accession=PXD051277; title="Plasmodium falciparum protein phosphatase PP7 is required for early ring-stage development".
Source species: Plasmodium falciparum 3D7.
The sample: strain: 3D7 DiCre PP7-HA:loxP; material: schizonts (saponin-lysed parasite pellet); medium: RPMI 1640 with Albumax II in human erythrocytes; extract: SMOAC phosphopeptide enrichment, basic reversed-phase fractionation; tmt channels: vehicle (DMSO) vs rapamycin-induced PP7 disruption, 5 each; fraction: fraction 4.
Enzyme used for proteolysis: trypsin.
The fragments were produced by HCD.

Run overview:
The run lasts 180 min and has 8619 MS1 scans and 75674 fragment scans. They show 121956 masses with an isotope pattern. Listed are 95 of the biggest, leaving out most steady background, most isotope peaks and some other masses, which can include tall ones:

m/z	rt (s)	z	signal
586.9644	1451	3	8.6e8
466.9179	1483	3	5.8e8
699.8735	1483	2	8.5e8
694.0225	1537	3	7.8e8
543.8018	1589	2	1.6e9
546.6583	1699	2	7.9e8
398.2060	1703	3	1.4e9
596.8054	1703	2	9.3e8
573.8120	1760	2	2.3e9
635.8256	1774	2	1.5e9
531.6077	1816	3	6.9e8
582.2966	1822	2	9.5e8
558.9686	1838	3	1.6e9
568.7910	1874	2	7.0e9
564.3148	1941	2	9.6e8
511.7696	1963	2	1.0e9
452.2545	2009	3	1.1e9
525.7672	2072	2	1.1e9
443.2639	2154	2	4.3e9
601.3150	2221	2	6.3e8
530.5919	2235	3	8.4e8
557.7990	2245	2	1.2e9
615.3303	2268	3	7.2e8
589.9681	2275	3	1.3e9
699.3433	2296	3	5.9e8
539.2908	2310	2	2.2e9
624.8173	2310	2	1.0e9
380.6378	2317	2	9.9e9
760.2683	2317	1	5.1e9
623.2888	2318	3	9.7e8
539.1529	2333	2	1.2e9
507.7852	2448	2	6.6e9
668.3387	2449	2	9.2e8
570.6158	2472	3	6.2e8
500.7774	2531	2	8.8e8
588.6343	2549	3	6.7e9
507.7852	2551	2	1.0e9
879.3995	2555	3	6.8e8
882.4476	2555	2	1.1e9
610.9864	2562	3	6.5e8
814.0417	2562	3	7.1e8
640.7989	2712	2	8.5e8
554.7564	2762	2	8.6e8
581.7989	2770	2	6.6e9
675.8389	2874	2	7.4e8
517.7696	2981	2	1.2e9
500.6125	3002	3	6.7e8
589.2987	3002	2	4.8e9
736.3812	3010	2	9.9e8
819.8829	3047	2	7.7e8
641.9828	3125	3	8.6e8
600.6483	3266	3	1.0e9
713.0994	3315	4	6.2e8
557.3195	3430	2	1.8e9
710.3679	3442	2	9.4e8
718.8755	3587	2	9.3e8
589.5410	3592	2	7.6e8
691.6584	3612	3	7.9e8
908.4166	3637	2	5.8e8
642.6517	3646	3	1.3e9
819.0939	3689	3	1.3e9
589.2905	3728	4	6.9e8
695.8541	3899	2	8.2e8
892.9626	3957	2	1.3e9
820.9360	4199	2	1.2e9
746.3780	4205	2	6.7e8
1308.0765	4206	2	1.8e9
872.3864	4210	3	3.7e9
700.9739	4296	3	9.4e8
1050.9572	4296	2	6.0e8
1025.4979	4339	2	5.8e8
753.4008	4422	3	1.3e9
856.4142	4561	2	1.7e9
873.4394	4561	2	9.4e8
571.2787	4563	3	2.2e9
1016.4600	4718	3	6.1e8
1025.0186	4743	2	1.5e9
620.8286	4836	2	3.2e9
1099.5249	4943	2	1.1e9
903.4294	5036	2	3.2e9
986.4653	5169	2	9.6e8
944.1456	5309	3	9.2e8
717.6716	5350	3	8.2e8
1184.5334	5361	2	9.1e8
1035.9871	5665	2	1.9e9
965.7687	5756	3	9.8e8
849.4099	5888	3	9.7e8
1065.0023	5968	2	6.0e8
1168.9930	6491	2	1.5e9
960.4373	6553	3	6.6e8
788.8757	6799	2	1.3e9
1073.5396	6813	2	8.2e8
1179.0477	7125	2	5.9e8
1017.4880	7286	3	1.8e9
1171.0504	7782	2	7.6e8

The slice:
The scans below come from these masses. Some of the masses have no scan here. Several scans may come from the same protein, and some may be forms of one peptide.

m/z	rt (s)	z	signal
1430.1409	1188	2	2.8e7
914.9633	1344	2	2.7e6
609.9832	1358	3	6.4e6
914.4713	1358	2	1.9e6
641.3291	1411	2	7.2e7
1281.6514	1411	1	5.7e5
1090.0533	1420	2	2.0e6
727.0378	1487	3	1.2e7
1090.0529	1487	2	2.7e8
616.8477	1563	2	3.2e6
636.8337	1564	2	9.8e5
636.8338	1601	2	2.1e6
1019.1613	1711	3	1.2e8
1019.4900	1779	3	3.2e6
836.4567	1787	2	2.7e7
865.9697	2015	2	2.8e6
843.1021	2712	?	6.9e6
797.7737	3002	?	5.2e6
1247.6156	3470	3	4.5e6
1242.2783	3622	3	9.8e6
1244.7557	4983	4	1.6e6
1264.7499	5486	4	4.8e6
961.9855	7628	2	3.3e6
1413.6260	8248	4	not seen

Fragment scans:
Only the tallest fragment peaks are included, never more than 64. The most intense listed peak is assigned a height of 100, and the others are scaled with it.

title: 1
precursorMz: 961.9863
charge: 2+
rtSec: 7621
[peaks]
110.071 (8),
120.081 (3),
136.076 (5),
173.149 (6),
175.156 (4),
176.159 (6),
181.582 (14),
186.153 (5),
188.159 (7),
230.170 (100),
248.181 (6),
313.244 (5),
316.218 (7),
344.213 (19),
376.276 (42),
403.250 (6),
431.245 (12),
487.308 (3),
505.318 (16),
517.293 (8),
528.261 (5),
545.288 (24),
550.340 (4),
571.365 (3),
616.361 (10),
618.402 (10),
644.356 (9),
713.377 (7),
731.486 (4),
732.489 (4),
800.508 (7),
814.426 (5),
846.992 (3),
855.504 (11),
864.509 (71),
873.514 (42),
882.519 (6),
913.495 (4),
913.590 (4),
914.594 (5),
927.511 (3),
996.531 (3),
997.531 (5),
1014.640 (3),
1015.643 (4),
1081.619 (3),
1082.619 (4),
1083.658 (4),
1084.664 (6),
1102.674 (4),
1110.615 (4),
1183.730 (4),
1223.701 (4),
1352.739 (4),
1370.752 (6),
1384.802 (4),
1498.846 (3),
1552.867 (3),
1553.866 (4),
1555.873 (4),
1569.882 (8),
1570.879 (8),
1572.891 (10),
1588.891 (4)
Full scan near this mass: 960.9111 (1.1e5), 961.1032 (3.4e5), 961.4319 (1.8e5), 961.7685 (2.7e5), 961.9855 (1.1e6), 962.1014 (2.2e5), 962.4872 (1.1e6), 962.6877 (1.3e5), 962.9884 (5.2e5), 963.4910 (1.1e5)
Peak labels:
m/z 230.170: intact tag
m/z 376.276: y1
m/z 545.288: b3
m/z 344.213: b1
m/z 505.318: y2
m/z 431.245: b2
m/z 618.402: y3
m/z 616.361: a4
m/z 644.356: b4
m/z 517.293: a3
m/z 800.508: y5-98
m/z 316.218: a1
m/z 713.377: b5-98
m/z 403.250: a2
m/z 814.426: b6-98
m/z 528.261: b3-17
m/z 731.486: y4
m/z 913.590: y6-98
m/z 927.511: b7-98
m/z 487.308: y2-18
m/z 1014.640: y7-98
Top hit: (+229.16)-NSNVS(+79.97)TLS(+79.97)LLEK(+229.16)
Assignment confidence: high, 98%
Other candidates: n/a

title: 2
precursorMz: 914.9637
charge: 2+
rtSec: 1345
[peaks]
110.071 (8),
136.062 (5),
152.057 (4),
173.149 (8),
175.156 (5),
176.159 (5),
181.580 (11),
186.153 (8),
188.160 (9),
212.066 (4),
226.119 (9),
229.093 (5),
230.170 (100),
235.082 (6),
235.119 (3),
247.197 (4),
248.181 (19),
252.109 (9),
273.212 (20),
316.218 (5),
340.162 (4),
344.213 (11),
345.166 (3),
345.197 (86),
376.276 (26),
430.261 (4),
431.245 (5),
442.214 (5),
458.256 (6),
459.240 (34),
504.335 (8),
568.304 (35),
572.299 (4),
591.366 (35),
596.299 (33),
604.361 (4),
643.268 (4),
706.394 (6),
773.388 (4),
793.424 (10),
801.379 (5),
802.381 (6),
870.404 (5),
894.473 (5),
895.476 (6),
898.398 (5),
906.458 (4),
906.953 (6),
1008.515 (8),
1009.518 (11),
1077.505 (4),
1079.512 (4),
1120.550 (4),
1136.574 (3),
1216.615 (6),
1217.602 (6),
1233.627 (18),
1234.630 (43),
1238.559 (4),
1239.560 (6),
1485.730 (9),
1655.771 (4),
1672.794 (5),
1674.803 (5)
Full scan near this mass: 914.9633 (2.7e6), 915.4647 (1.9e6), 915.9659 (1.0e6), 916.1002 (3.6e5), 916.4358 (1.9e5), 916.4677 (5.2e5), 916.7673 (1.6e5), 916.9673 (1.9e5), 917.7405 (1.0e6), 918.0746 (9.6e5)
Peak labels:
m/z 230.170: intact tag
m/z 345.197: b1
m/z 591.366: y3
m/z 568.304: a3
m/z 459.240: b2
m/z 596.299: b3
m/z 376.276: y1
m/z 1233.627: y9
m/z 793.424: y5
m/z 226.119: int PQ
m/z 252.109: int NH
m/z 1008.515: y7
m/z 110.071: Imm-H
m/z 504.335: y2
m/z 706.394: y4
m/z 906.953: precursor-17(2+)+i
m/z 894.473: y6
m/z 431.245: a2
m/z 442.214: b2-17
m/z 340.162: int PQN
m/z 906.458: precursor-17(2+)
m/z 1238.559: b9
m/z 643.268: int PQNTSD
m/z 235.119: int HP
m/z 1136.574: y8
Top hit: (+229.16)-N(+0.98)NHPQNTSDSQK(+229.16)
Assignment confidence: medium, 75%
Other candidates: (+229.16)-NN(+0.98)HPQNTSDSQK(+229.16) (very low, 25%)
Positional isomers that this scan does not fully resolve.

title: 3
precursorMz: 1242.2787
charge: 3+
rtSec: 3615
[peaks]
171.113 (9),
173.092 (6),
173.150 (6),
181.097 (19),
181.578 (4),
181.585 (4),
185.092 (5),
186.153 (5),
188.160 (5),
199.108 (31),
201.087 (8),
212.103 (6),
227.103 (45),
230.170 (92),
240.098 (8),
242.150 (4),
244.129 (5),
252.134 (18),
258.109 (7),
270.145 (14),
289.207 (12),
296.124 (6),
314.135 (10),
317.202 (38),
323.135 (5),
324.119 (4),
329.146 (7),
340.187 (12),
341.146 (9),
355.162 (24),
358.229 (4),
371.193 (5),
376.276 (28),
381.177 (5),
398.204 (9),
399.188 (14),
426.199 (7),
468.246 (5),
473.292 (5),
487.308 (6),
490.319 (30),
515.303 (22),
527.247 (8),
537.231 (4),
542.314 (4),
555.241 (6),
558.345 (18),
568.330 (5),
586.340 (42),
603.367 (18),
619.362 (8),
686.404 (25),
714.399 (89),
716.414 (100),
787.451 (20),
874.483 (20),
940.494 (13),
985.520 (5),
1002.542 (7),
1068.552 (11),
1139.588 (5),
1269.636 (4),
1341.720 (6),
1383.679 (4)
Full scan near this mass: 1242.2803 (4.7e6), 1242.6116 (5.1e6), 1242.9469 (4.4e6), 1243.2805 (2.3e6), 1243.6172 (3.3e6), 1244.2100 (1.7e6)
Peak labels:
m/z 716.414: y4
m/z 230.170: intact tag
m/z 714.399: b5
m/z 227.103: int PE
m/z 586.340: b4
m/z 317.202: b1
m/z 199.108: int PT
m/z 490.319: y2
m/z 376.276: y1
m/z 686.404: a5
m/z 355.162: int QPE
m/z 515.303: b3
m/z 787.451: y5
m/z 874.483: y6
m/z 181.097: int PT-18
m/z 558.345: a4
m/z 252.134: int PTA-18
m/z 399.188: int PTAE
m/z 270.145: int PTA
m/z 940.494: b7
m/z 289.207: a1
m/z 340.187: int PEL
m/z 1068.552: b8
m/z 314.135: int ESP
m/z 171.113: int PT-28
m/z 398.204: int PTAQ
m/z 341.146: int PEN
m/z 527.247: int PTAEQ
m/z 201.087: int AE
m/z 619.362: y3
m/z 240.098: int EQ-18
m/z 426.199: int AQPE
m/z 258.109: int EQ
m/z 329.146: int EQA
m/z 1002.542: y7
m/z 487.308: a3
m/z 296.124: int ESP-18
m/z 1341.720: y10
m/z 173.092: int TA
m/z 555.241: int PEQAE
m/z 185.092: int SP
m/z 1139.588: b9
m/z 371.193: int ELQ
m/z 468.246: int PELQ
m/z 985.520: y7-17
m/z 568.330: b4-18
m/z 323.135: int PEN-18
m/z 473.292: y2-17
m/z 242.150: int LQ
Top hit: (+229.16)-SPTAQPEQAENSAPTAEQTESPELQSAPENK(+229.16)
Assignment confidence: high, 99%
Other candidates: n/a

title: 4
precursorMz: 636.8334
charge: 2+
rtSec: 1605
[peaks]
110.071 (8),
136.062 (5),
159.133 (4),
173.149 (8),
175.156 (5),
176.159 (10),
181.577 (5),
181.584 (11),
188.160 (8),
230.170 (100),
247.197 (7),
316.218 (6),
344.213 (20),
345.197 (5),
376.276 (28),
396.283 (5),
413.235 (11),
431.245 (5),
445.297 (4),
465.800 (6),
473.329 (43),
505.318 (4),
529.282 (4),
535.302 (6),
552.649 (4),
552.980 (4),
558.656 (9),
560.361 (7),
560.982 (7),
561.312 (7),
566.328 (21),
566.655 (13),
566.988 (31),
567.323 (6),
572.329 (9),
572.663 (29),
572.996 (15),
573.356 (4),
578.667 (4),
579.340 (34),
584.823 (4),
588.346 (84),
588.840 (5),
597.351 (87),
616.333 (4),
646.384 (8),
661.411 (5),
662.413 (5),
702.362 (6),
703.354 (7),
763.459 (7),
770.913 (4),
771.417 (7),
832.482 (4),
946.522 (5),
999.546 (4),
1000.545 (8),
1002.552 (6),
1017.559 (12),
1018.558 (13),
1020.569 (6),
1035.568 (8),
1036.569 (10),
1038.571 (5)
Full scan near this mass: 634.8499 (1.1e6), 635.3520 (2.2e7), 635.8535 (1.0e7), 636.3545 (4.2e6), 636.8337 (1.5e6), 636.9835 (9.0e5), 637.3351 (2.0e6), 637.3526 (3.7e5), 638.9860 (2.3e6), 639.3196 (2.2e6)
Peak labels:
m/z 230.170: intact tag
m/z 473.329: y2
m/z 376.276: y1
m/z 344.213: b1
m/z 413.235: b2-18
m/z 560.361: y3
m/z 702.362: b5-98
m/z 316.218: a1
m/z 431.245: b2
m/z 661.411: y4
Top hit: (+229.16)-NST(+79.97)TSPK(+229.16)
Assignment confidence: medium, 75%
Other candidates: (+229.16)-NS(+79.97)TTSPK(+229.16) (very low, 15%); (+229.16)-NSTT(+79.97)SPK(+229.16) (very low, 5%)
Positional isomers that this scan does not fully resolve.

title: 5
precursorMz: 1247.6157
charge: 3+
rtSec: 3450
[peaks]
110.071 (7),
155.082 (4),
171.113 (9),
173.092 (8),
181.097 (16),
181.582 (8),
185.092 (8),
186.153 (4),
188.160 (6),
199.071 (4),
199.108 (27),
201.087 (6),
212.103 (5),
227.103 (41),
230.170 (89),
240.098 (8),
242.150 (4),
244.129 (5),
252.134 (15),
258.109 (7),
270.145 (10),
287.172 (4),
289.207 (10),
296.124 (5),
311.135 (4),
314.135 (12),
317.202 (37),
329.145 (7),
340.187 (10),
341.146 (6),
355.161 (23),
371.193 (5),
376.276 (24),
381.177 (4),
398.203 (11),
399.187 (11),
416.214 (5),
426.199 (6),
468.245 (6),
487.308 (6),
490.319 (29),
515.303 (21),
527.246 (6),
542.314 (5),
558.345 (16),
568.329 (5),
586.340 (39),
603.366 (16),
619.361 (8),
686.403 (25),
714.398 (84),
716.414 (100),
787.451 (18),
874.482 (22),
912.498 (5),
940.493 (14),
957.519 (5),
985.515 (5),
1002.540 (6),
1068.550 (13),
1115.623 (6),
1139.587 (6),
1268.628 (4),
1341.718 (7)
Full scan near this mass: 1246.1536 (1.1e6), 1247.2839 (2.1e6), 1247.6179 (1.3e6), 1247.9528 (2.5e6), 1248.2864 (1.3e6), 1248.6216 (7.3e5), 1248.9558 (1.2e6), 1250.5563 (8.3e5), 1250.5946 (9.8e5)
Peak labels:
m/z 716.414: y4
m/z 230.170: intact tag
m/z 317.202: b1
m/z 490.319: y2
m/z 376.276: y1
m/z 355.161: int QPE
m/z 874.482: y6
m/z 787.451: y5
m/z 252.134: int APT-18
m/z 314.135: int ESP
m/z 399.187: int PTAE
m/z 398.203: int TAQP
m/z 270.145: int APT
m/z 340.187: int PEL
m/z 289.207: a1
m/z 619.361: y3
m/z 1341.718: y10
m/z 329.145: int EQA
m/z 1002.540: y7
m/z 527.246: int PTAEQ
m/z 468.245: int PELQ
m/z 341.146: int PEN
m/z 426.199: int AQPE
m/z 1115.623: y8
m/z 985.515: y7-17
m/z 296.124: int ESP-18
m/z 371.193: int ELQ
m/z 311.135: int EQA-18
Top hit: (+229.16)-SLTAQPEQAENSAPTAEQTESPELQSAPENK(+229.16)
Assignment confidence: fairly high, 90%
Other candidates: n/a

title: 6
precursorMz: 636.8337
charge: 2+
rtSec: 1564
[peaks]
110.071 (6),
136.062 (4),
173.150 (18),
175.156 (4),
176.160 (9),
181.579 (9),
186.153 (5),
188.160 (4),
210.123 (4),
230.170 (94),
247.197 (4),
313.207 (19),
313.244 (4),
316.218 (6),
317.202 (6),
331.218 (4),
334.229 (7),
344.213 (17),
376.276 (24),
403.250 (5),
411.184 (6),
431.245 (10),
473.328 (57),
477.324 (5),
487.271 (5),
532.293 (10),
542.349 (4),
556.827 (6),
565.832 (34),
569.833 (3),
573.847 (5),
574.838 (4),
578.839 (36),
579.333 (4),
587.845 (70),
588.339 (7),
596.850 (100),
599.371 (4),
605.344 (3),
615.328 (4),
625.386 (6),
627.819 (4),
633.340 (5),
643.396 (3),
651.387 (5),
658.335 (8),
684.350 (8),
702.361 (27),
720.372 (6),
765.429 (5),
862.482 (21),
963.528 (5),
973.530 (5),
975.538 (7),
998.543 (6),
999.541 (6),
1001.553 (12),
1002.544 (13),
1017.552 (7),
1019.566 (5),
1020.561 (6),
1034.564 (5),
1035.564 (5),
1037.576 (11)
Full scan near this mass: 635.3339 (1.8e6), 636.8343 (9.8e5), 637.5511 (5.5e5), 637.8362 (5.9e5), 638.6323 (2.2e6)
Peak labels:
m/z 230.170: intact tag
m/z 587.845: precursor-98(2+)
m/z 473.328: y2
m/z 702.361: b5-98
m/z 376.276: y1
m/z 344.213: b1
m/z 431.245: b2
m/z 532.293: b3
m/z 316.218: a1
m/z 403.250: a2
m/z 633.340: b4
m/z 542.349: y3-98
m/z 615.328: b4-18
m/z 605.344: a4
m/z 643.396: y4-98
Top hit: (+229.16)-NSTTS(+79.97)PK(+229.16)
Assignment confidence: high, 98%
Other candidates: n/a

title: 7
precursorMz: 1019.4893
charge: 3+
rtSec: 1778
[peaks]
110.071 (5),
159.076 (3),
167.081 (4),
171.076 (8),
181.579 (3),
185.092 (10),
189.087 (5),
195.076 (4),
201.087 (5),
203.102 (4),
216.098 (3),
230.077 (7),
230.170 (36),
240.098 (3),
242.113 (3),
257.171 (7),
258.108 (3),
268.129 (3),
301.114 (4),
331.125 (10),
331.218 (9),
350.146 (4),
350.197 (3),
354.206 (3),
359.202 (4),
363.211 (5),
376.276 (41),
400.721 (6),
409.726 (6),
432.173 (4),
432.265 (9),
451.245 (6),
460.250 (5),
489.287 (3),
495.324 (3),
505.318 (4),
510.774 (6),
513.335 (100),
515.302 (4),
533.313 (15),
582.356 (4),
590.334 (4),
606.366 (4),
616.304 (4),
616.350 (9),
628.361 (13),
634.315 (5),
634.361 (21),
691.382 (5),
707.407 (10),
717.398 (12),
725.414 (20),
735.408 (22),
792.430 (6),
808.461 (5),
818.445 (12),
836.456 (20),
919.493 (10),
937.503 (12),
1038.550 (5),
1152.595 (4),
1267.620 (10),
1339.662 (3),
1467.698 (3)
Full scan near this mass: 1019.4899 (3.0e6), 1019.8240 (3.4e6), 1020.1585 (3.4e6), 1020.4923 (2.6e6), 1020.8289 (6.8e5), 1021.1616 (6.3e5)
Peak labels:
m/z 513.335: y2
m/z 376.276: y1
m/z 230.170: intact tag
m/z 735.408: b5
m/z 634.361: b4
m/z 725.414: y4
m/z 836.456: b6
m/z 533.313: b3
m/z 628.361: y3
m/z 937.503: b7
m/z 717.398: b5-18
m/z 818.445: b6-18
m/z 1267.620: b10
m/z 919.493: b7-18
m/z 707.407: y4-18
m/z 331.125: int TND
m/z 185.092: int TT-18
m/z 432.265: b2
m/z 331.218: b1
m/z 616.350: b4-18
m/z 171.076: int ST-18
m/z 257.171: y2(2+)
m/z 230.077: int ND
m/z 808.461: a6
m/z 1038.550: b8
m/z 363.211: y4(2+)
m/z 189.087: int ST
m/z 201.087: int AE
m/z 110.071: Imm-H
m/z 505.318: a3
m/z 203.102: int TT
m/z 606.366: a4
m/z 350.146: int PN(+0.98)H
m/z 1152.595: b9
m/z 515.302: b3-18
m/z 432.173: int TTND
m/z 301.114: int NDA
m/z 216.098: int TN
m/z 1467.698: b12
m/z 495.324: y2-18
m/z 159.076: int AS
Top hit: (+229.16)-TTTTTTTTNDAEASTSTSSENPN(+0.98)HK(+229.16)
Assignment confidence: high, 99%
Other candidates: n/a

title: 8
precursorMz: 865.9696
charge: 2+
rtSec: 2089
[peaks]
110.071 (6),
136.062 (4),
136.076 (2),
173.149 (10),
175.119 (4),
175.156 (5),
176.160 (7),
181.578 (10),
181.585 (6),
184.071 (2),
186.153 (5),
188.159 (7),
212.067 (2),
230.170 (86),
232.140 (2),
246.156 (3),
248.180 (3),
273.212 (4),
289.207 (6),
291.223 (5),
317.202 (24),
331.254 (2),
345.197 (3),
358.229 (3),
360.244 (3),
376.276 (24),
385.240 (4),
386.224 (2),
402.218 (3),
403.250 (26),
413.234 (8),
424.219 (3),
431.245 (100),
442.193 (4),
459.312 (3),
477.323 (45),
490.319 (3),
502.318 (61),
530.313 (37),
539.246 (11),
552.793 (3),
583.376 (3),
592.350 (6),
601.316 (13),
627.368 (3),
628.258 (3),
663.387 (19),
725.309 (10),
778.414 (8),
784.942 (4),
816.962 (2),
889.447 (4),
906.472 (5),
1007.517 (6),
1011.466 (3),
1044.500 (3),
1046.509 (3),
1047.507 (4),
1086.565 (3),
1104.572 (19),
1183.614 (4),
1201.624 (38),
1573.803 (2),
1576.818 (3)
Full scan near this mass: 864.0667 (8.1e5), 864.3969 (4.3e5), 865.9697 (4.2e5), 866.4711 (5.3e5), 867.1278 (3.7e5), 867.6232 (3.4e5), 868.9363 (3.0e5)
Peak labels:
m/z 431.245: b2
m/z 230.170: intact tag
m/z 502.318: a3
m/z 477.323: y2
m/z 1201.624: y9
m/z 530.313: b3
m/z 403.250: a2
m/z 317.202: b1
m/z 376.276: y1
m/z 1104.572: y8
m/z 663.387: y4
m/z 601.316: y9(2+)
m/z 539.246: int PPTQD
m/z 778.414: y5
m/z 413.234: b2-18
m/z 592.350: y3
m/z 1007.517: y7
m/z 289.207: a1
m/z 906.472: y6
m/z 889.447: y6-17
m/z 1183.614: y9-18
m/z 442.193: int PTQD
m/z 424.219: int PPTQ
m/z 552.793: y8(2+)
m/z 459.312: y2-18
m/z 628.258: int PTQDAD
m/z 1086.565: y8-18
m/z 627.368: b4
Top hit: (+229.16)-SNVPPTQDADTK(+229.16)
Assignment confidence: high, 99%
Other candidates: n/a

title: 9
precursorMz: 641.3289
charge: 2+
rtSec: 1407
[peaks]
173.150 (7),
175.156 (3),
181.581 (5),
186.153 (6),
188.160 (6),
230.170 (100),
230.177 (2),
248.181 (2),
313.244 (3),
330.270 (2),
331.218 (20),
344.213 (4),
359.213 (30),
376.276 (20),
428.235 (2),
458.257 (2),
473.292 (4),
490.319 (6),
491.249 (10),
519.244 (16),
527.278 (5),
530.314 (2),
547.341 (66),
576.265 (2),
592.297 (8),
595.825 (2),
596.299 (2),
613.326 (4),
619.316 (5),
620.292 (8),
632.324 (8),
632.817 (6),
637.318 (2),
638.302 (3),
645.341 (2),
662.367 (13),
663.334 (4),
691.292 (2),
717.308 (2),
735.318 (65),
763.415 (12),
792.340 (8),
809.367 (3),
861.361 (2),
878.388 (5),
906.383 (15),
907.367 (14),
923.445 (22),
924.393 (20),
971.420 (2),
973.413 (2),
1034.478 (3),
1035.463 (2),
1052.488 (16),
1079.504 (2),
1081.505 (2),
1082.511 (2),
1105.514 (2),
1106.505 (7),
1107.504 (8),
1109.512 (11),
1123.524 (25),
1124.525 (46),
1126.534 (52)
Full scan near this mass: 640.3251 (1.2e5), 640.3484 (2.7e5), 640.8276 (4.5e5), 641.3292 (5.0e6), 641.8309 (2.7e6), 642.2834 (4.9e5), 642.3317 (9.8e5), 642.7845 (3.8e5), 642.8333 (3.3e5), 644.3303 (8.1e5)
Peak labels:
m/z 230.170: intact tag
m/z 547.341: y3
m/z 735.318: b4
m/z 359.213: b1
m/z 923.445: y6
m/z 376.276: y1
m/z 331.218: a1
m/z 519.244: b2
m/z 906.383: b6
m/z 662.367: y4
m/z 763.415: y5
m/z 491.249: a2
m/z 792.340: b5
m/z 632.324: precursor-18(2+)
m/z 620.292: b3
m/z 592.297: a3
m/z 490.319: y2
m/z 632.817: precursor-17(2+)
m/z 878.388: a6
m/z 473.292: y2-17
m/z 717.308: b4-18
m/z 645.341: y4-17
m/z 530.314: y3-17
Top hit: (+229.16)-EC(+57.02)TDGNK(+229.16)
Assignment confidence: high, 99%
Other candidates: n/a

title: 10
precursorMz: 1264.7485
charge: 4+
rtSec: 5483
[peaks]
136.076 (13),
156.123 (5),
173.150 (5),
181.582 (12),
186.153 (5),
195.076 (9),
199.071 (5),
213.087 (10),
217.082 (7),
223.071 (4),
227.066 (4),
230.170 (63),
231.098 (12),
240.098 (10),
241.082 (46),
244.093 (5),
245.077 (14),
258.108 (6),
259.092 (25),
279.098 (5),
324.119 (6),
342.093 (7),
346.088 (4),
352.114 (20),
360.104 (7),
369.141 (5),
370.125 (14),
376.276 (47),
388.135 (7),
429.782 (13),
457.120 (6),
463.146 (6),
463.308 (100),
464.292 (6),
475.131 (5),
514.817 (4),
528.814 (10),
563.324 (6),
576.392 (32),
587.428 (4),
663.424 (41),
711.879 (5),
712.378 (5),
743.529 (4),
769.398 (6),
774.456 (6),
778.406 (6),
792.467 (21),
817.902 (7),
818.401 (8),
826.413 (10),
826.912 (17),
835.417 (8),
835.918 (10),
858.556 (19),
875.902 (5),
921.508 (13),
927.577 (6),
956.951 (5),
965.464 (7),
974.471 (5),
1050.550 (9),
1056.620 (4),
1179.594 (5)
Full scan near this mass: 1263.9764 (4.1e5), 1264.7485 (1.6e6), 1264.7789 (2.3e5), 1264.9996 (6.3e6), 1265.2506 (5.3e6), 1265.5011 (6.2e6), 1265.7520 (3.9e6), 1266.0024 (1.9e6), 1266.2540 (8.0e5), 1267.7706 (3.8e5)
Peak labels:
m/z 463.308: y2
m/z 230.170: intact tag
m/z 376.276: y1
m/z 241.082: int EE-18
m/z 663.424: y4
m/z 576.392: y3
m/z 259.092: int EE
m/z 792.467: y5
m/z 858.556: b3
m/z 245.077: int DE
m/z 370.125: int EEE-18
m/z 136.076: Imm-Y
m/z 921.508: y6
m/z 429.782: b3(2+)
m/z 231.098: int EE-28
m/z 528.814: b5-98(2+)
m/z 240.098: int EQ-18
m/z 1050.550: y7
m/z 217.082: int ES
m/z 388.135: int EEE
m/z 342.093: int DED-18
m/z 360.104: int DED
m/z 258.108: int EQ
m/z 927.577: b4-98
m/z 464.292: b4-98(2+)
m/z 774.456: y5-18
m/z 244.093: int NE
m/z 1179.594: y8
m/z 199.071: int ES-18
m/z 475.131: int DEDD
m/z 279.098: int DY
m/z 227.066: int DE-18
m/z 587.428: b1
m/z 743.529: b2
m/z 1056.620: b5-98
m/z 346.088: int DDD
Top hit: (+229.16)-K(+229.16)RDS(+79.97)ES(+79.97)S(+79.97)NNNDYNEEYDEDDDEQEEEEEEESLSK(+229.16)
Assignment confidence: very low, 30%
Other candidates: (+229.16)-K(+229.16)RDS(+79.97)ESS(+79.97)NNNDY(+79.97)NEEYDEDDDEQEEEEEEESLSK(+229.16) (very low, 15%); (+229.16)-K(+229.16)RDS(+79.97)ES(+79.97)SNNNDY(+79.97)NEEYDEDDDEQEEEEEEESLSK(+229.16) (very low, 15%); (+229.16)-K(+229.16)RDS(+79.97)ESS(+79.97)NNNDYNEEY(+79.97)DEDDDEQEEEEEEESLSK(+229.16) (very low, 10%); none of these (very low, 30%)
Positional isomers that this scan does not fully resolve.

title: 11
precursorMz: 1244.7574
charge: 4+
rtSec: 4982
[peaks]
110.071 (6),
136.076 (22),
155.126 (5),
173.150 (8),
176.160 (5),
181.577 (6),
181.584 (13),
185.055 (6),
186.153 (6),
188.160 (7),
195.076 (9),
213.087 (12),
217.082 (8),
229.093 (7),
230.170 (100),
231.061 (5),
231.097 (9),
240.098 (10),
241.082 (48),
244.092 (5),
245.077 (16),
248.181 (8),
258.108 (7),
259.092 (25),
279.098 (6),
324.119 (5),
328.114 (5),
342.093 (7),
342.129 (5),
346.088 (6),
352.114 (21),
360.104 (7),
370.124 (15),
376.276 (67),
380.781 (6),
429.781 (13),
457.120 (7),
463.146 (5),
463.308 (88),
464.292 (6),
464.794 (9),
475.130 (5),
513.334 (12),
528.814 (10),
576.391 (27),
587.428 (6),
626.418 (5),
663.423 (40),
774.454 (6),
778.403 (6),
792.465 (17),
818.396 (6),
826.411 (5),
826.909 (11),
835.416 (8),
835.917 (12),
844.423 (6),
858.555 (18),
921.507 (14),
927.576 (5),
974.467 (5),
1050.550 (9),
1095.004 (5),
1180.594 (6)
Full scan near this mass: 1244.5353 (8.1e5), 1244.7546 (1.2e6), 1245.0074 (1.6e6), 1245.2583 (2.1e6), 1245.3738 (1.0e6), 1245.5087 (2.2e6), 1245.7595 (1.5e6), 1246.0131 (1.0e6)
Peak labels:
m/z 230.170: intact tag
m/z 463.308: y2
m/z 376.276: y1
m/z 241.082: int EE-18
m/z 663.423: y4
m/z 576.391: y3
m/z 259.092: int EE
m/z 136.076: Imm-Y
m/z 858.555: b3
m/z 792.465: y5
m/z 245.077: int DE
m/z 921.507: y6
m/z 429.781: b3(2+)
m/z 240.098: int EQ-18
m/z 528.814: b5-98(2+)
m/z 231.097: int EE-28
m/z 1050.550: y7
m/z 217.082: int ES
m/z 360.104: int DED
m/z 229.093: int NN
m/z 342.093: int DED-18
m/z 258.108: int EQ
m/z 464.292: b4-98(2+)
m/z 346.088: int DDD
m/z 279.098: int YD
m/z 844.423: b11-98(2+)
m/z 587.428: b1
m/z 774.454: y5-18
m/z 231.061: int DD
m/z 927.576: b4-98
m/z 244.092: int NE
m/z 475.130: int DEDD
Top hit: (+229.16)-K(+229.16)RDS(+79.97)ESSNNNDY(+79.97)NEEYDEDDDEQEEEEEEESLSK(+229.16)
Assignment confidence: low, 45%
Other candidates: (+229.16)-K(+229.16)RDS(+79.97)ESSNNNDYNEEY(+79.97)DEDDDEQEEEEEEESLSK(+229.16) (very low, 30%); (+229.16)-K(+229.16)RDS(+79.97)ESS(+79.97)NNNDYNEEYDEDDDEQEEEEEEESLSK(+229.16) (very low, 5%); (+229.16)-K(+229.16)RDS(+79.97)ES(+79.97)SNNNDYNEEYDEDDDEQEEEEEEESLSK(+229.16) (very low, 5%)
Positional isomers that this scan does not fully resolve.

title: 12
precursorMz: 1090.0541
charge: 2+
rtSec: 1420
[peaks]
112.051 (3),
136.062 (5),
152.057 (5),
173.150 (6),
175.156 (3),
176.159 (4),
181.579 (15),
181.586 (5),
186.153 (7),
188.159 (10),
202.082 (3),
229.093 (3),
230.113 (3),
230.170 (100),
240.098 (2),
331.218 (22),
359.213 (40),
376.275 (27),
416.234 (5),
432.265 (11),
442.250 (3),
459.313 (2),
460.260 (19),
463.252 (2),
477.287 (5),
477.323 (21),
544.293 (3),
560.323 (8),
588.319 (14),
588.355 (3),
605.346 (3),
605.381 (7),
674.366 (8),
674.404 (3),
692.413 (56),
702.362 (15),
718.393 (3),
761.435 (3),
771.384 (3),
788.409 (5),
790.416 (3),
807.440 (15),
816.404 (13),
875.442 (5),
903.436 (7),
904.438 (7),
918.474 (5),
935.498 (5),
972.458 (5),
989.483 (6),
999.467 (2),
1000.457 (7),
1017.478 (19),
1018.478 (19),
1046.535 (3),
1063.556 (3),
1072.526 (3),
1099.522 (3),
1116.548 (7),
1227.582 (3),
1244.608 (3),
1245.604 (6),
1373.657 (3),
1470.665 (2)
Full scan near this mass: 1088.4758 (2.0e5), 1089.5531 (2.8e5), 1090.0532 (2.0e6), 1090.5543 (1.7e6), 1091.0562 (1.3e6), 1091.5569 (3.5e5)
Peak labels:
m/z 230.170: intact tag
m/z 692.413: y4
m/z 359.213: b1
m/z 376.275: y1
m/z 331.218: a1
m/z 477.323: y2
m/z 1018.478: b7+i
m/z 1017.478: b7
m/z 460.260: b2
m/z 807.440: y5
m/z 702.362: b4
m/z 588.319: b3
m/z 816.404: b5
m/z 432.265: a2
m/z 560.323: a3
m/z 674.366: a4
m/z 605.381: y3
m/z 1000.457: b7-17
m/z 904.438: b6+i
m/z 903.436: b6
m/z 1116.548: b8
m/z 989.483: a7
m/z 788.409: a5
m/z 875.442: a6
m/z 935.498: y6
m/z 918.474: y6-17
m/z 1244.608: b9
m/z 1227.582: b9-17
m/z 230.113: int TQ
m/z 1046.535: y7-17
m/z 442.250: b2-18
m/z 202.082: int NS
m/z 790.416: y5-17
m/z 1063.556: y7
m/z 229.093: int NN
m/z 674.404: y4-18
m/z 1099.522: b8-17
m/z 588.355: y3-17
m/z 999.467: b7-18
m/z 1470.665: b11-17
m/z 459.313: y2-18
Top hit: (+229.16)-ETQNNSNVQQDSQTK(+229.16)
Assignment confidence: high, 99%
Other candidates: n/a

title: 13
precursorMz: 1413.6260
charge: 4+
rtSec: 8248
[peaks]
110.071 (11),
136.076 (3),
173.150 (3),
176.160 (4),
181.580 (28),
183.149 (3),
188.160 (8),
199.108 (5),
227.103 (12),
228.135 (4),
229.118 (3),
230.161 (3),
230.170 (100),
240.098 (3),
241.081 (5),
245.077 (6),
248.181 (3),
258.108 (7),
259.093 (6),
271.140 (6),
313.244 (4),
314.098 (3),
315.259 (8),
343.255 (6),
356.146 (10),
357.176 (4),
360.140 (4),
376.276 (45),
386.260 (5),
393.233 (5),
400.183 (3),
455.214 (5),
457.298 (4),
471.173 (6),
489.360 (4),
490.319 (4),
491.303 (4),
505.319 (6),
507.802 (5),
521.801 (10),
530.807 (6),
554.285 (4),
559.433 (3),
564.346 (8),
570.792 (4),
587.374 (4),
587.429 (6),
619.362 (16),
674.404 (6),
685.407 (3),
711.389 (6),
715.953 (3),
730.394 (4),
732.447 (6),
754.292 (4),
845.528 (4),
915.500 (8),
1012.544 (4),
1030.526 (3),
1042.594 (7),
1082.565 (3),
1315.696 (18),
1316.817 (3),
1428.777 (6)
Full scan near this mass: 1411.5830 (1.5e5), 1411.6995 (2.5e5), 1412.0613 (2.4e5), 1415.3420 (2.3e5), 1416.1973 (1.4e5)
Peak labels: none
Top hit: no confident match

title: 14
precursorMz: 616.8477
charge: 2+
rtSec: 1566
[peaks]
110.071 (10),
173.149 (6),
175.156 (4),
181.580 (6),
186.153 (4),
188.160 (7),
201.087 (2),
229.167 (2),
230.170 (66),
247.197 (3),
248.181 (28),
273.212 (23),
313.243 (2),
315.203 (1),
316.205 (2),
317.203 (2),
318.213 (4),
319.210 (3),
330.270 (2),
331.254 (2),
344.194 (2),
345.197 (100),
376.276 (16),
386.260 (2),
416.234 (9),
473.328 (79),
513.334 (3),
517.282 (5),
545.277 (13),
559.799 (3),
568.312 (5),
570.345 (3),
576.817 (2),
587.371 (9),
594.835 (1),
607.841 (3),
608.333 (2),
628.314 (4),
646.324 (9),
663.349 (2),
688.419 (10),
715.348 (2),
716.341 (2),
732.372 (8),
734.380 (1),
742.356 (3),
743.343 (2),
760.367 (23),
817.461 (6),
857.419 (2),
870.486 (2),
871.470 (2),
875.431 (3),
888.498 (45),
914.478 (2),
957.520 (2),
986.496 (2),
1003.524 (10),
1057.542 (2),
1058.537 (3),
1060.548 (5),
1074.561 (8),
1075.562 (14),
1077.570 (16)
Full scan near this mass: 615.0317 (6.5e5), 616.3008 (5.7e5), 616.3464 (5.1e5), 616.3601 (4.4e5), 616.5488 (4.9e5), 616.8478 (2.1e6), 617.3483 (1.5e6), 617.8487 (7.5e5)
Peak labels:
m/z 345.197: b1
m/z 473.328: y2
m/z 230.170: intact tag
m/z 888.498: y6
m/z 760.367: b5
m/z 376.276: y1
m/z 545.277: b3
m/z 688.419: y4
m/z 646.324: b4
m/z 587.371: y3
m/z 416.234: b2
m/z 732.372: a5
m/z 817.461: y5
m/z 517.282: a3
m/z 628.314: b4-18
m/z 607.841: precursor-18(2+)
m/z 570.345: y3-17
m/z 742.356: b5-18
m/z 317.203: a1
m/z 871.470: y6-17
m/z 870.486: y6-18
m/z 608.333: precursor-17(2+)
m/z 201.087: int AE
m/z 857.419: b6
m/z 743.343: b5-17
Top hit: (+229.16)-N(+0.98)AETNPK(+229.16)
Assignment confidence: high, 99%
Other candidates: n/a

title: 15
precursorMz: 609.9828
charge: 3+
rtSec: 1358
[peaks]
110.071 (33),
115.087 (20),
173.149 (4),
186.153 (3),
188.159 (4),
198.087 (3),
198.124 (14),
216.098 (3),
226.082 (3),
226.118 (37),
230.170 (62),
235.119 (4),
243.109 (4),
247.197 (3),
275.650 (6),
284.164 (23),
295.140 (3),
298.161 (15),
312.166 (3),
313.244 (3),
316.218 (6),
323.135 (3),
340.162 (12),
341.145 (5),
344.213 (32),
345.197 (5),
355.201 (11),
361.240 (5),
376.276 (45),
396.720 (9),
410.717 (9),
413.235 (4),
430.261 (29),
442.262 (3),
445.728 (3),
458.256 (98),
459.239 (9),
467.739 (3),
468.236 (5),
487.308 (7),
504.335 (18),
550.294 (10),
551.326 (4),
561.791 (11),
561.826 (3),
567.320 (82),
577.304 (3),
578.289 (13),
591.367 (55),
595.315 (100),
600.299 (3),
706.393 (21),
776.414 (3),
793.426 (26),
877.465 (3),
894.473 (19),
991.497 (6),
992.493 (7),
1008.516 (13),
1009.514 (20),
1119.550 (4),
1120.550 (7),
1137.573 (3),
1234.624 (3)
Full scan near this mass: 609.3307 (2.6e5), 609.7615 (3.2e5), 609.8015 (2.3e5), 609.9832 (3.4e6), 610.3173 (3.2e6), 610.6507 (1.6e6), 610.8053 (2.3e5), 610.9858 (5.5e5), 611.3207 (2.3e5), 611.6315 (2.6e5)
Peak labels:
m/z 595.315: b3
m/z 458.256: b2
m/z 567.320: a3
m/z 230.170: intact tag
m/z 591.367: y3
m/z 376.276: y1
m/z 226.118: int PQ
m/z 110.071: Imm-H
m/z 344.213: b1
m/z 430.261: a2
m/z 793.426: y5
m/z 706.393: y4
m/z 894.473: y6
m/z 504.335: y2
m/z 298.161: b3(2+)
m/z 198.124: int PQ-28
m/z 578.289: b3-17
m/z 1008.516: y7
m/z 340.162: int PQN
m/z 410.717: b5(2+)
m/z 487.308: y2-17
m/z 991.497: y7-17
m/z 316.218: a1
m/z 243.109: int QN
m/z 235.119: int HP
m/z 1119.550: y8-17
m/z 467.739: b6(2+)
m/z 216.098: int NT
m/z 198.087: int NT-18
m/z 577.304: b3-18
Top hit: (+229.16)-NNHPQNTSDSQK(+229.16)
Assignment confidence: high, 99%
Other candidates: n/a

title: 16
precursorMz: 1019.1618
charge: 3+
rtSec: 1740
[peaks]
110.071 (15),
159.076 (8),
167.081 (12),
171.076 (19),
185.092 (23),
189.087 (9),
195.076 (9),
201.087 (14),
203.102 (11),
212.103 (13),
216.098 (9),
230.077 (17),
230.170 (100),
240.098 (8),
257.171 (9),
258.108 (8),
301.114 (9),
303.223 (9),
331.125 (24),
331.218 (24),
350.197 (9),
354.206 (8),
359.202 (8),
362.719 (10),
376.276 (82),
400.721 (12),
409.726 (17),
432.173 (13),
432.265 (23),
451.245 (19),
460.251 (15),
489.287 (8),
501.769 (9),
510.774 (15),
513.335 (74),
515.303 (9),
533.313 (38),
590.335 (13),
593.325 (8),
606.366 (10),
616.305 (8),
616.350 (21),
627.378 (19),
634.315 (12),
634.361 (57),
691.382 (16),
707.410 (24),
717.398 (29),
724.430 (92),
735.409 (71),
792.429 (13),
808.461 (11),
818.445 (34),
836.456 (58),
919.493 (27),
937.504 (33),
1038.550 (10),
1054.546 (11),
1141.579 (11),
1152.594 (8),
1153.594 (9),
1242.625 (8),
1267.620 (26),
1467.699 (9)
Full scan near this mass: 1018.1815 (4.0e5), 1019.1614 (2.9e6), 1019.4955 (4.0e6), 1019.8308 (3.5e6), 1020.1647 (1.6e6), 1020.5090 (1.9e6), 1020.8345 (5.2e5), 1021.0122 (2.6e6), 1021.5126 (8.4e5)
Relative to scan 7, this peptide measures about 0.98 Da lighter. Recurring here: that scan's b7, b8, b9, b10, b12, y1, y2 and y2(2+). Shifted by that mass, divided by the ion's charge: scan 7's y3 to 627.378, y4 to 724.430, y4(2+) to 362.719.
Peak labels:
m/z 230.170: intact tag
m/z 724.430: y4
m/z 376.276: y1
m/z 513.335: y2
m/z 735.409: b5
m/z 836.456: b6
m/z 634.361: b4
m/z 533.313: b3
m/z 818.445: b6-18
m/z 937.504: b7
m/z 717.398: b5-18
m/z 919.493: b7-18
m/z 1267.620: b10
m/z 331.125: int TND
m/z 331.218: b1
m/z 707.410: y4-17
m/z 185.092: int TT-18
m/z 432.265: b2
m/z 616.350: b4-18
m/z 171.076: int ST-18
m/z 627.378: y3
m/z 230.077: int ND
m/z 110.071: Imm-H
m/z 201.087: int AE
m/z 432.173: int TTND
m/z 212.103: int NP
m/z 1141.579: y8
m/z 203.102: int TT
m/z 1054.546: y7
m/z 808.461: a6
m/z 606.366: a4
m/z 1038.550: b8
m/z 362.719: y4(2+)
m/z 515.303: b3-18
m/z 301.114: int NDA
m/z 257.171: y2(2+)
m/z 1153.594: b9+i
m/z 189.087: int ST
m/z 303.223: a1
m/z 216.098: int TN
m/z 1467.699: b12
m/z 159.076: int AS
m/z 1152.594: b9
m/z 354.206: y4-17(2+)
m/z 1242.625: y9
Top hit: (+229.16)-TTTTTTTTNDAEASTSTSSENPNHK(+229.16)
Assignment confidence: high, 99%
Other candidates: n/a

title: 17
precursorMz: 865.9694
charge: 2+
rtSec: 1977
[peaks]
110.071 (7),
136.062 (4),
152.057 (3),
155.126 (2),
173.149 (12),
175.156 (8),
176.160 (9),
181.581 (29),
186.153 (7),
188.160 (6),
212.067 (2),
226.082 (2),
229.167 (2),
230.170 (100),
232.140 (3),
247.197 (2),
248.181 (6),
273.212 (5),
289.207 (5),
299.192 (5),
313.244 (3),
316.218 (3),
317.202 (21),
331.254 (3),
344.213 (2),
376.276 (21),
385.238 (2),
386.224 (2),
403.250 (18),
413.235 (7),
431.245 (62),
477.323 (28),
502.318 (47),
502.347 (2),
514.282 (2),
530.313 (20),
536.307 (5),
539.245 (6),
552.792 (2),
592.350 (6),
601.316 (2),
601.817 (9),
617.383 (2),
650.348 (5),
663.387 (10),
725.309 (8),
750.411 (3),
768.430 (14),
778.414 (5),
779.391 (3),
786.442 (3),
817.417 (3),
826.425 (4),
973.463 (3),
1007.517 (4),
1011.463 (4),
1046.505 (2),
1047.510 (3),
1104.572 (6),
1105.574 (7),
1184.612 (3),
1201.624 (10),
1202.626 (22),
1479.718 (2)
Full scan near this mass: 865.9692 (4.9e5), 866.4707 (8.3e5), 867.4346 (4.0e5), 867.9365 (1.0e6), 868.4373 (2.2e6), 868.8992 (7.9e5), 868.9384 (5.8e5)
The same precursor as scan 8, but 2 min earlier. Shared peaks include that scan's y3, y4, y5, y7, y8, y8(2+), y9 and y9(2+).
Peak labels:
m/z 230.170: intact tag
m/z 431.245: b2
m/z 502.318: a3
m/z 477.323: y2
m/z 376.276: y1
m/z 317.202: b1
m/z 530.313: b3
m/z 403.250: a2
m/z 1201.624: y9
m/z 663.387: y4
m/z 1105.574: y8+i
m/z 413.235: b2-18
m/z 539.245: int PPTQD
m/z 1104.572: y8
m/z 592.350: y3
m/z 289.207: a1
m/z 778.414: y5
m/z 1007.517: y7
m/z 552.792: y8(2+)
m/z 601.316: y9(2+)
Top hit: (+229.16)-SNVPPTQDADTK(+229.16)
Assignment confidence: high, 99%
Other candidates: n/a

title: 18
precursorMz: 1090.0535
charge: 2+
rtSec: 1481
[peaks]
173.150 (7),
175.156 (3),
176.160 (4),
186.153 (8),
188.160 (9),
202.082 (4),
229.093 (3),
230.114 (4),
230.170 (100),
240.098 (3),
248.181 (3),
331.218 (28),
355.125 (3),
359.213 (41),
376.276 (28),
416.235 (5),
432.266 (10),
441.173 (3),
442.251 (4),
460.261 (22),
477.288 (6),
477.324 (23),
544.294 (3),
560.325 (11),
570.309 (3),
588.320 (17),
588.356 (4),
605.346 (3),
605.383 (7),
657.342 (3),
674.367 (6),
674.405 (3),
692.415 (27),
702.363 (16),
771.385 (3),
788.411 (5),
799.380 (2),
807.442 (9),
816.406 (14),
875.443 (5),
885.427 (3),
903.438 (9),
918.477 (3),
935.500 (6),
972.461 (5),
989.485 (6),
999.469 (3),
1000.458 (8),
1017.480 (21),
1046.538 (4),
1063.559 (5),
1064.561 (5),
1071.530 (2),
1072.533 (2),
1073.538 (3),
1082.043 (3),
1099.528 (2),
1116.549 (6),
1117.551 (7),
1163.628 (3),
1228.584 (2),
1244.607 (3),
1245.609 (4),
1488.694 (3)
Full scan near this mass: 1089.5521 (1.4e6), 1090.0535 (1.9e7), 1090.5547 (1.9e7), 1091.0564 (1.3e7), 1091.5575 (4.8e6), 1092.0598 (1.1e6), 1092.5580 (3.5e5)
Same precursor as scan 12. The peaks in common include that scan's b9, y1, y2, y3, y4, y5, y6 and y7.
Peak labels:
m/z 230.170: intact tag
m/z 359.213: b1
m/z 331.218: a1
m/z 376.276: y1
m/z 692.415: y4
m/z 477.324: y2
m/z 460.261: b2
m/z 1017.480: b7
m/z 588.320: b3
m/z 702.363: b4
m/z 816.406: b5
m/z 560.325: a3
m/z 432.266: a2
m/z 903.438: b6
m/z 807.442: y5
m/z 1000.458: b7-17
m/z 605.383: y3
m/z 1117.551: b8+i
m/z 1116.549: b8
m/z 674.367: a4
m/z 989.485: a7
m/z 935.500: y6
m/z 875.443: a6
m/z 788.411: a5
m/z 1064.561: y7+i
m/z 1063.559: y7
m/z 202.082: int NS
m/z 1245.609: b9+i
m/z 442.251: b2-18
m/z 588.356: y3-17
m/z 230.114: int TQ
m/z 1046.538: y7-17
m/z 570.309: b3-18
m/z 918.477: y6-17
m/z 229.093: int NN
m/z 999.469: b7-18
m/z 1244.607: b9
m/z 674.405: y4-18
m/z 885.427: b6-18
m/z 799.380: b5-17
m/z 1099.528: b8-17
Top hit: (+229.16)-ETQNNSNVQQDSQTK(+229.16)
Assignment confidence: high, 99%
Other candidates: n/a

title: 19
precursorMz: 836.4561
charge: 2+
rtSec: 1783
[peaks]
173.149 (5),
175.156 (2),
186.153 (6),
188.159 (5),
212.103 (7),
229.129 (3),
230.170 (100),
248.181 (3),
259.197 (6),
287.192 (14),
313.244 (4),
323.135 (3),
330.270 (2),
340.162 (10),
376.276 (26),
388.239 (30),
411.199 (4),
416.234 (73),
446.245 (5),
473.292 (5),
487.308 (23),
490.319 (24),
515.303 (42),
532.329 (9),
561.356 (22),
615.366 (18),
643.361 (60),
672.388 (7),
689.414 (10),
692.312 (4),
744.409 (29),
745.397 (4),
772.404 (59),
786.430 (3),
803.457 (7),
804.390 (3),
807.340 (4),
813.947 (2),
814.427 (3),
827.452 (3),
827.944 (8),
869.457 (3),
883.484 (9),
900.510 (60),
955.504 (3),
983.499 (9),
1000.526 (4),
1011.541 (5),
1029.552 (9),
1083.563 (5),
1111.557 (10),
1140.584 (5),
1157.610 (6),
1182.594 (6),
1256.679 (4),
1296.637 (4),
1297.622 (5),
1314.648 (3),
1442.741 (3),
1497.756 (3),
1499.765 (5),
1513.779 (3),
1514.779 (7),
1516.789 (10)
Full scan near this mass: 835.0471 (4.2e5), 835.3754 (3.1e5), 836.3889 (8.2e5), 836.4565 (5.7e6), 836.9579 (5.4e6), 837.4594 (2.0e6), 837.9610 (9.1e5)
Peak labels:
m/z 230.170: intact tag
m/z 416.234: b2
m/z 900.510: y6
m/z 643.361: b4
m/z 772.404: b5
m/z 515.303: b3
m/z 388.239: a2
m/z 744.409: a5
m/z 376.276: y1
m/z 490.319: y2
m/z 487.308: a3
m/z 561.356: y3
m/z 615.366: a4
m/z 287.192: b1
m/z 340.162: int PNQ
m/z 689.414: y4
m/z 1111.557: b8
m/z 983.499: b7
m/z 883.484: y6-17
m/z 1029.552: y7
m/z 827.944: precursor-17(2+)
m/z 803.457: y5
m/z 212.103: int PN
m/z 672.388: y4-17
m/z 259.197: a1
m/z 1157.610: y8
m/z 1182.594: b9
m/z 1083.563: a8
m/z 473.292: y2-17
m/z 1140.584: y8-17
m/z 1011.541: y7-18
m/z 411.199: int PNQA
m/z 1296.637: b10
m/z 1256.679: y9
m/z 869.457: b6
m/z 827.452: precursor-18(2+)
m/z 955.504: a7
m/z 786.430: y5-17
Top hit: (+229.16)-GEVQEPNQANK(+229.16)
Assignment confidence: high, 99%
Other candidates: n/a

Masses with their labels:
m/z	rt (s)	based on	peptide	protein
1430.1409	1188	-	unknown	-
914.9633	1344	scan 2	(+229.16)-N(+0.98)NHPQNTSDSQK(+229.16) (site uncertain)	MSP2
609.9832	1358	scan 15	(+229.16)-NNHPQNTSDSQK(+229.16)	MSP2
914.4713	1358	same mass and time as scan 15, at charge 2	(+229.16)-NNHPQNTSDSQK(+229.16)	MSP2
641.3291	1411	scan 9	(+229.16)-EC(+57.02)TDGNK(+229.16)	MSP2
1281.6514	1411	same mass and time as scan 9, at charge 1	(+229.16)-EC(+57.02)TDGNK(+229.16)	MSP2
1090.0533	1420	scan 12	(+229.16)-ETQNNSNVQQDSQTK(+229.16)	MSP2
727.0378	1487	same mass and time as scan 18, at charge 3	(+229.16)-ETQNNSNVQQDSQTK(+229.16)	MSP2
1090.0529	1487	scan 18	(+229.16)-ETQNNSNVQQDSQTK(+229.16)	MSP2
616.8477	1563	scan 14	(+229.16)-N(+0.98)AETNPK(+229.16)	MSP2
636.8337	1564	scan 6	(+229.16)-NSTTS(+79.97)PK(+229.16)	Histone chaperone domain-containing protein (Q8IHW3)
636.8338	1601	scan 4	(+229.16)-NST(+79.97)TSPK(+229.16) (site uncertain)	Histone chaperone domain-containing protein (Q8IHW3)
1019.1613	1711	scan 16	(+229.16)-TTTTTTTTNDAEASTSTSSENPNHK(+229.16)	MSP2
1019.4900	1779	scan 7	(+229.16)-TTTTTTTTNDAEASTSTSSENPN(+0.98)HK(+229.16)	MSP2
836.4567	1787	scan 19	(+229.16)-GEVQEPNQANK(+229.16)	MSP2
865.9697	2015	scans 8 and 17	(+229.16)-SNVPPTQDADTK(+229.16)	MSP2
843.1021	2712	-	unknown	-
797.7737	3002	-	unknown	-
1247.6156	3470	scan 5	(+229.16)-SLTAQPEQAENSAPTAEQTESPELQSAPENK(+229.16)	a variant or close relative of MSP2
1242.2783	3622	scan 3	(+229.16)-SPTAQPEQAENSAPTAEQTESPELQSAPENK(+229.16)	MSP2
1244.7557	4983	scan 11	(+229.16)-K(+229.16)RDS(+79.97)ESSNNNDY(+79.97)NEEYDEDDDEQEEEEEEESLSK(+229.16) (site uncertain)	Histone chaperone domain-containing protein (Q8IHW3)
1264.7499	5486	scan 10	(+229.16)-K(+229.16)RDS(+79.97)ES(+79.97)S(+79.97)NNNDYNEEYDEDDDEQEEEEEEESLSK(+229.16) (only a guess)	Histone chaperone domain-containing protein (Q8IHW3), if the peptide is right
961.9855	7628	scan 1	(+229.16)-NSNVS(+79.97)TLS(+79.97)LLEK(+229.16)	Histone chaperone domain-containing protein (Q8IHW3)
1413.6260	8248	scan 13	unknown	-

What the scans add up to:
- Scans 1, 4, 6 and 11: 3 peptides of Histone chaperone domain-containing protein (PF3D7_1140200, Q8IHW3). These scans cover residues 144-155, 160-193 and 200-206 of its 447 residues. Scan 10 may belong here too.
- Scans 2, 3, 5, 7, 8, 9, 12, 14, 15, 16, 17, 18 and 19: 9 peptides of Merozoite surface protein 2 (MSP2, P50498) or of its close relatives.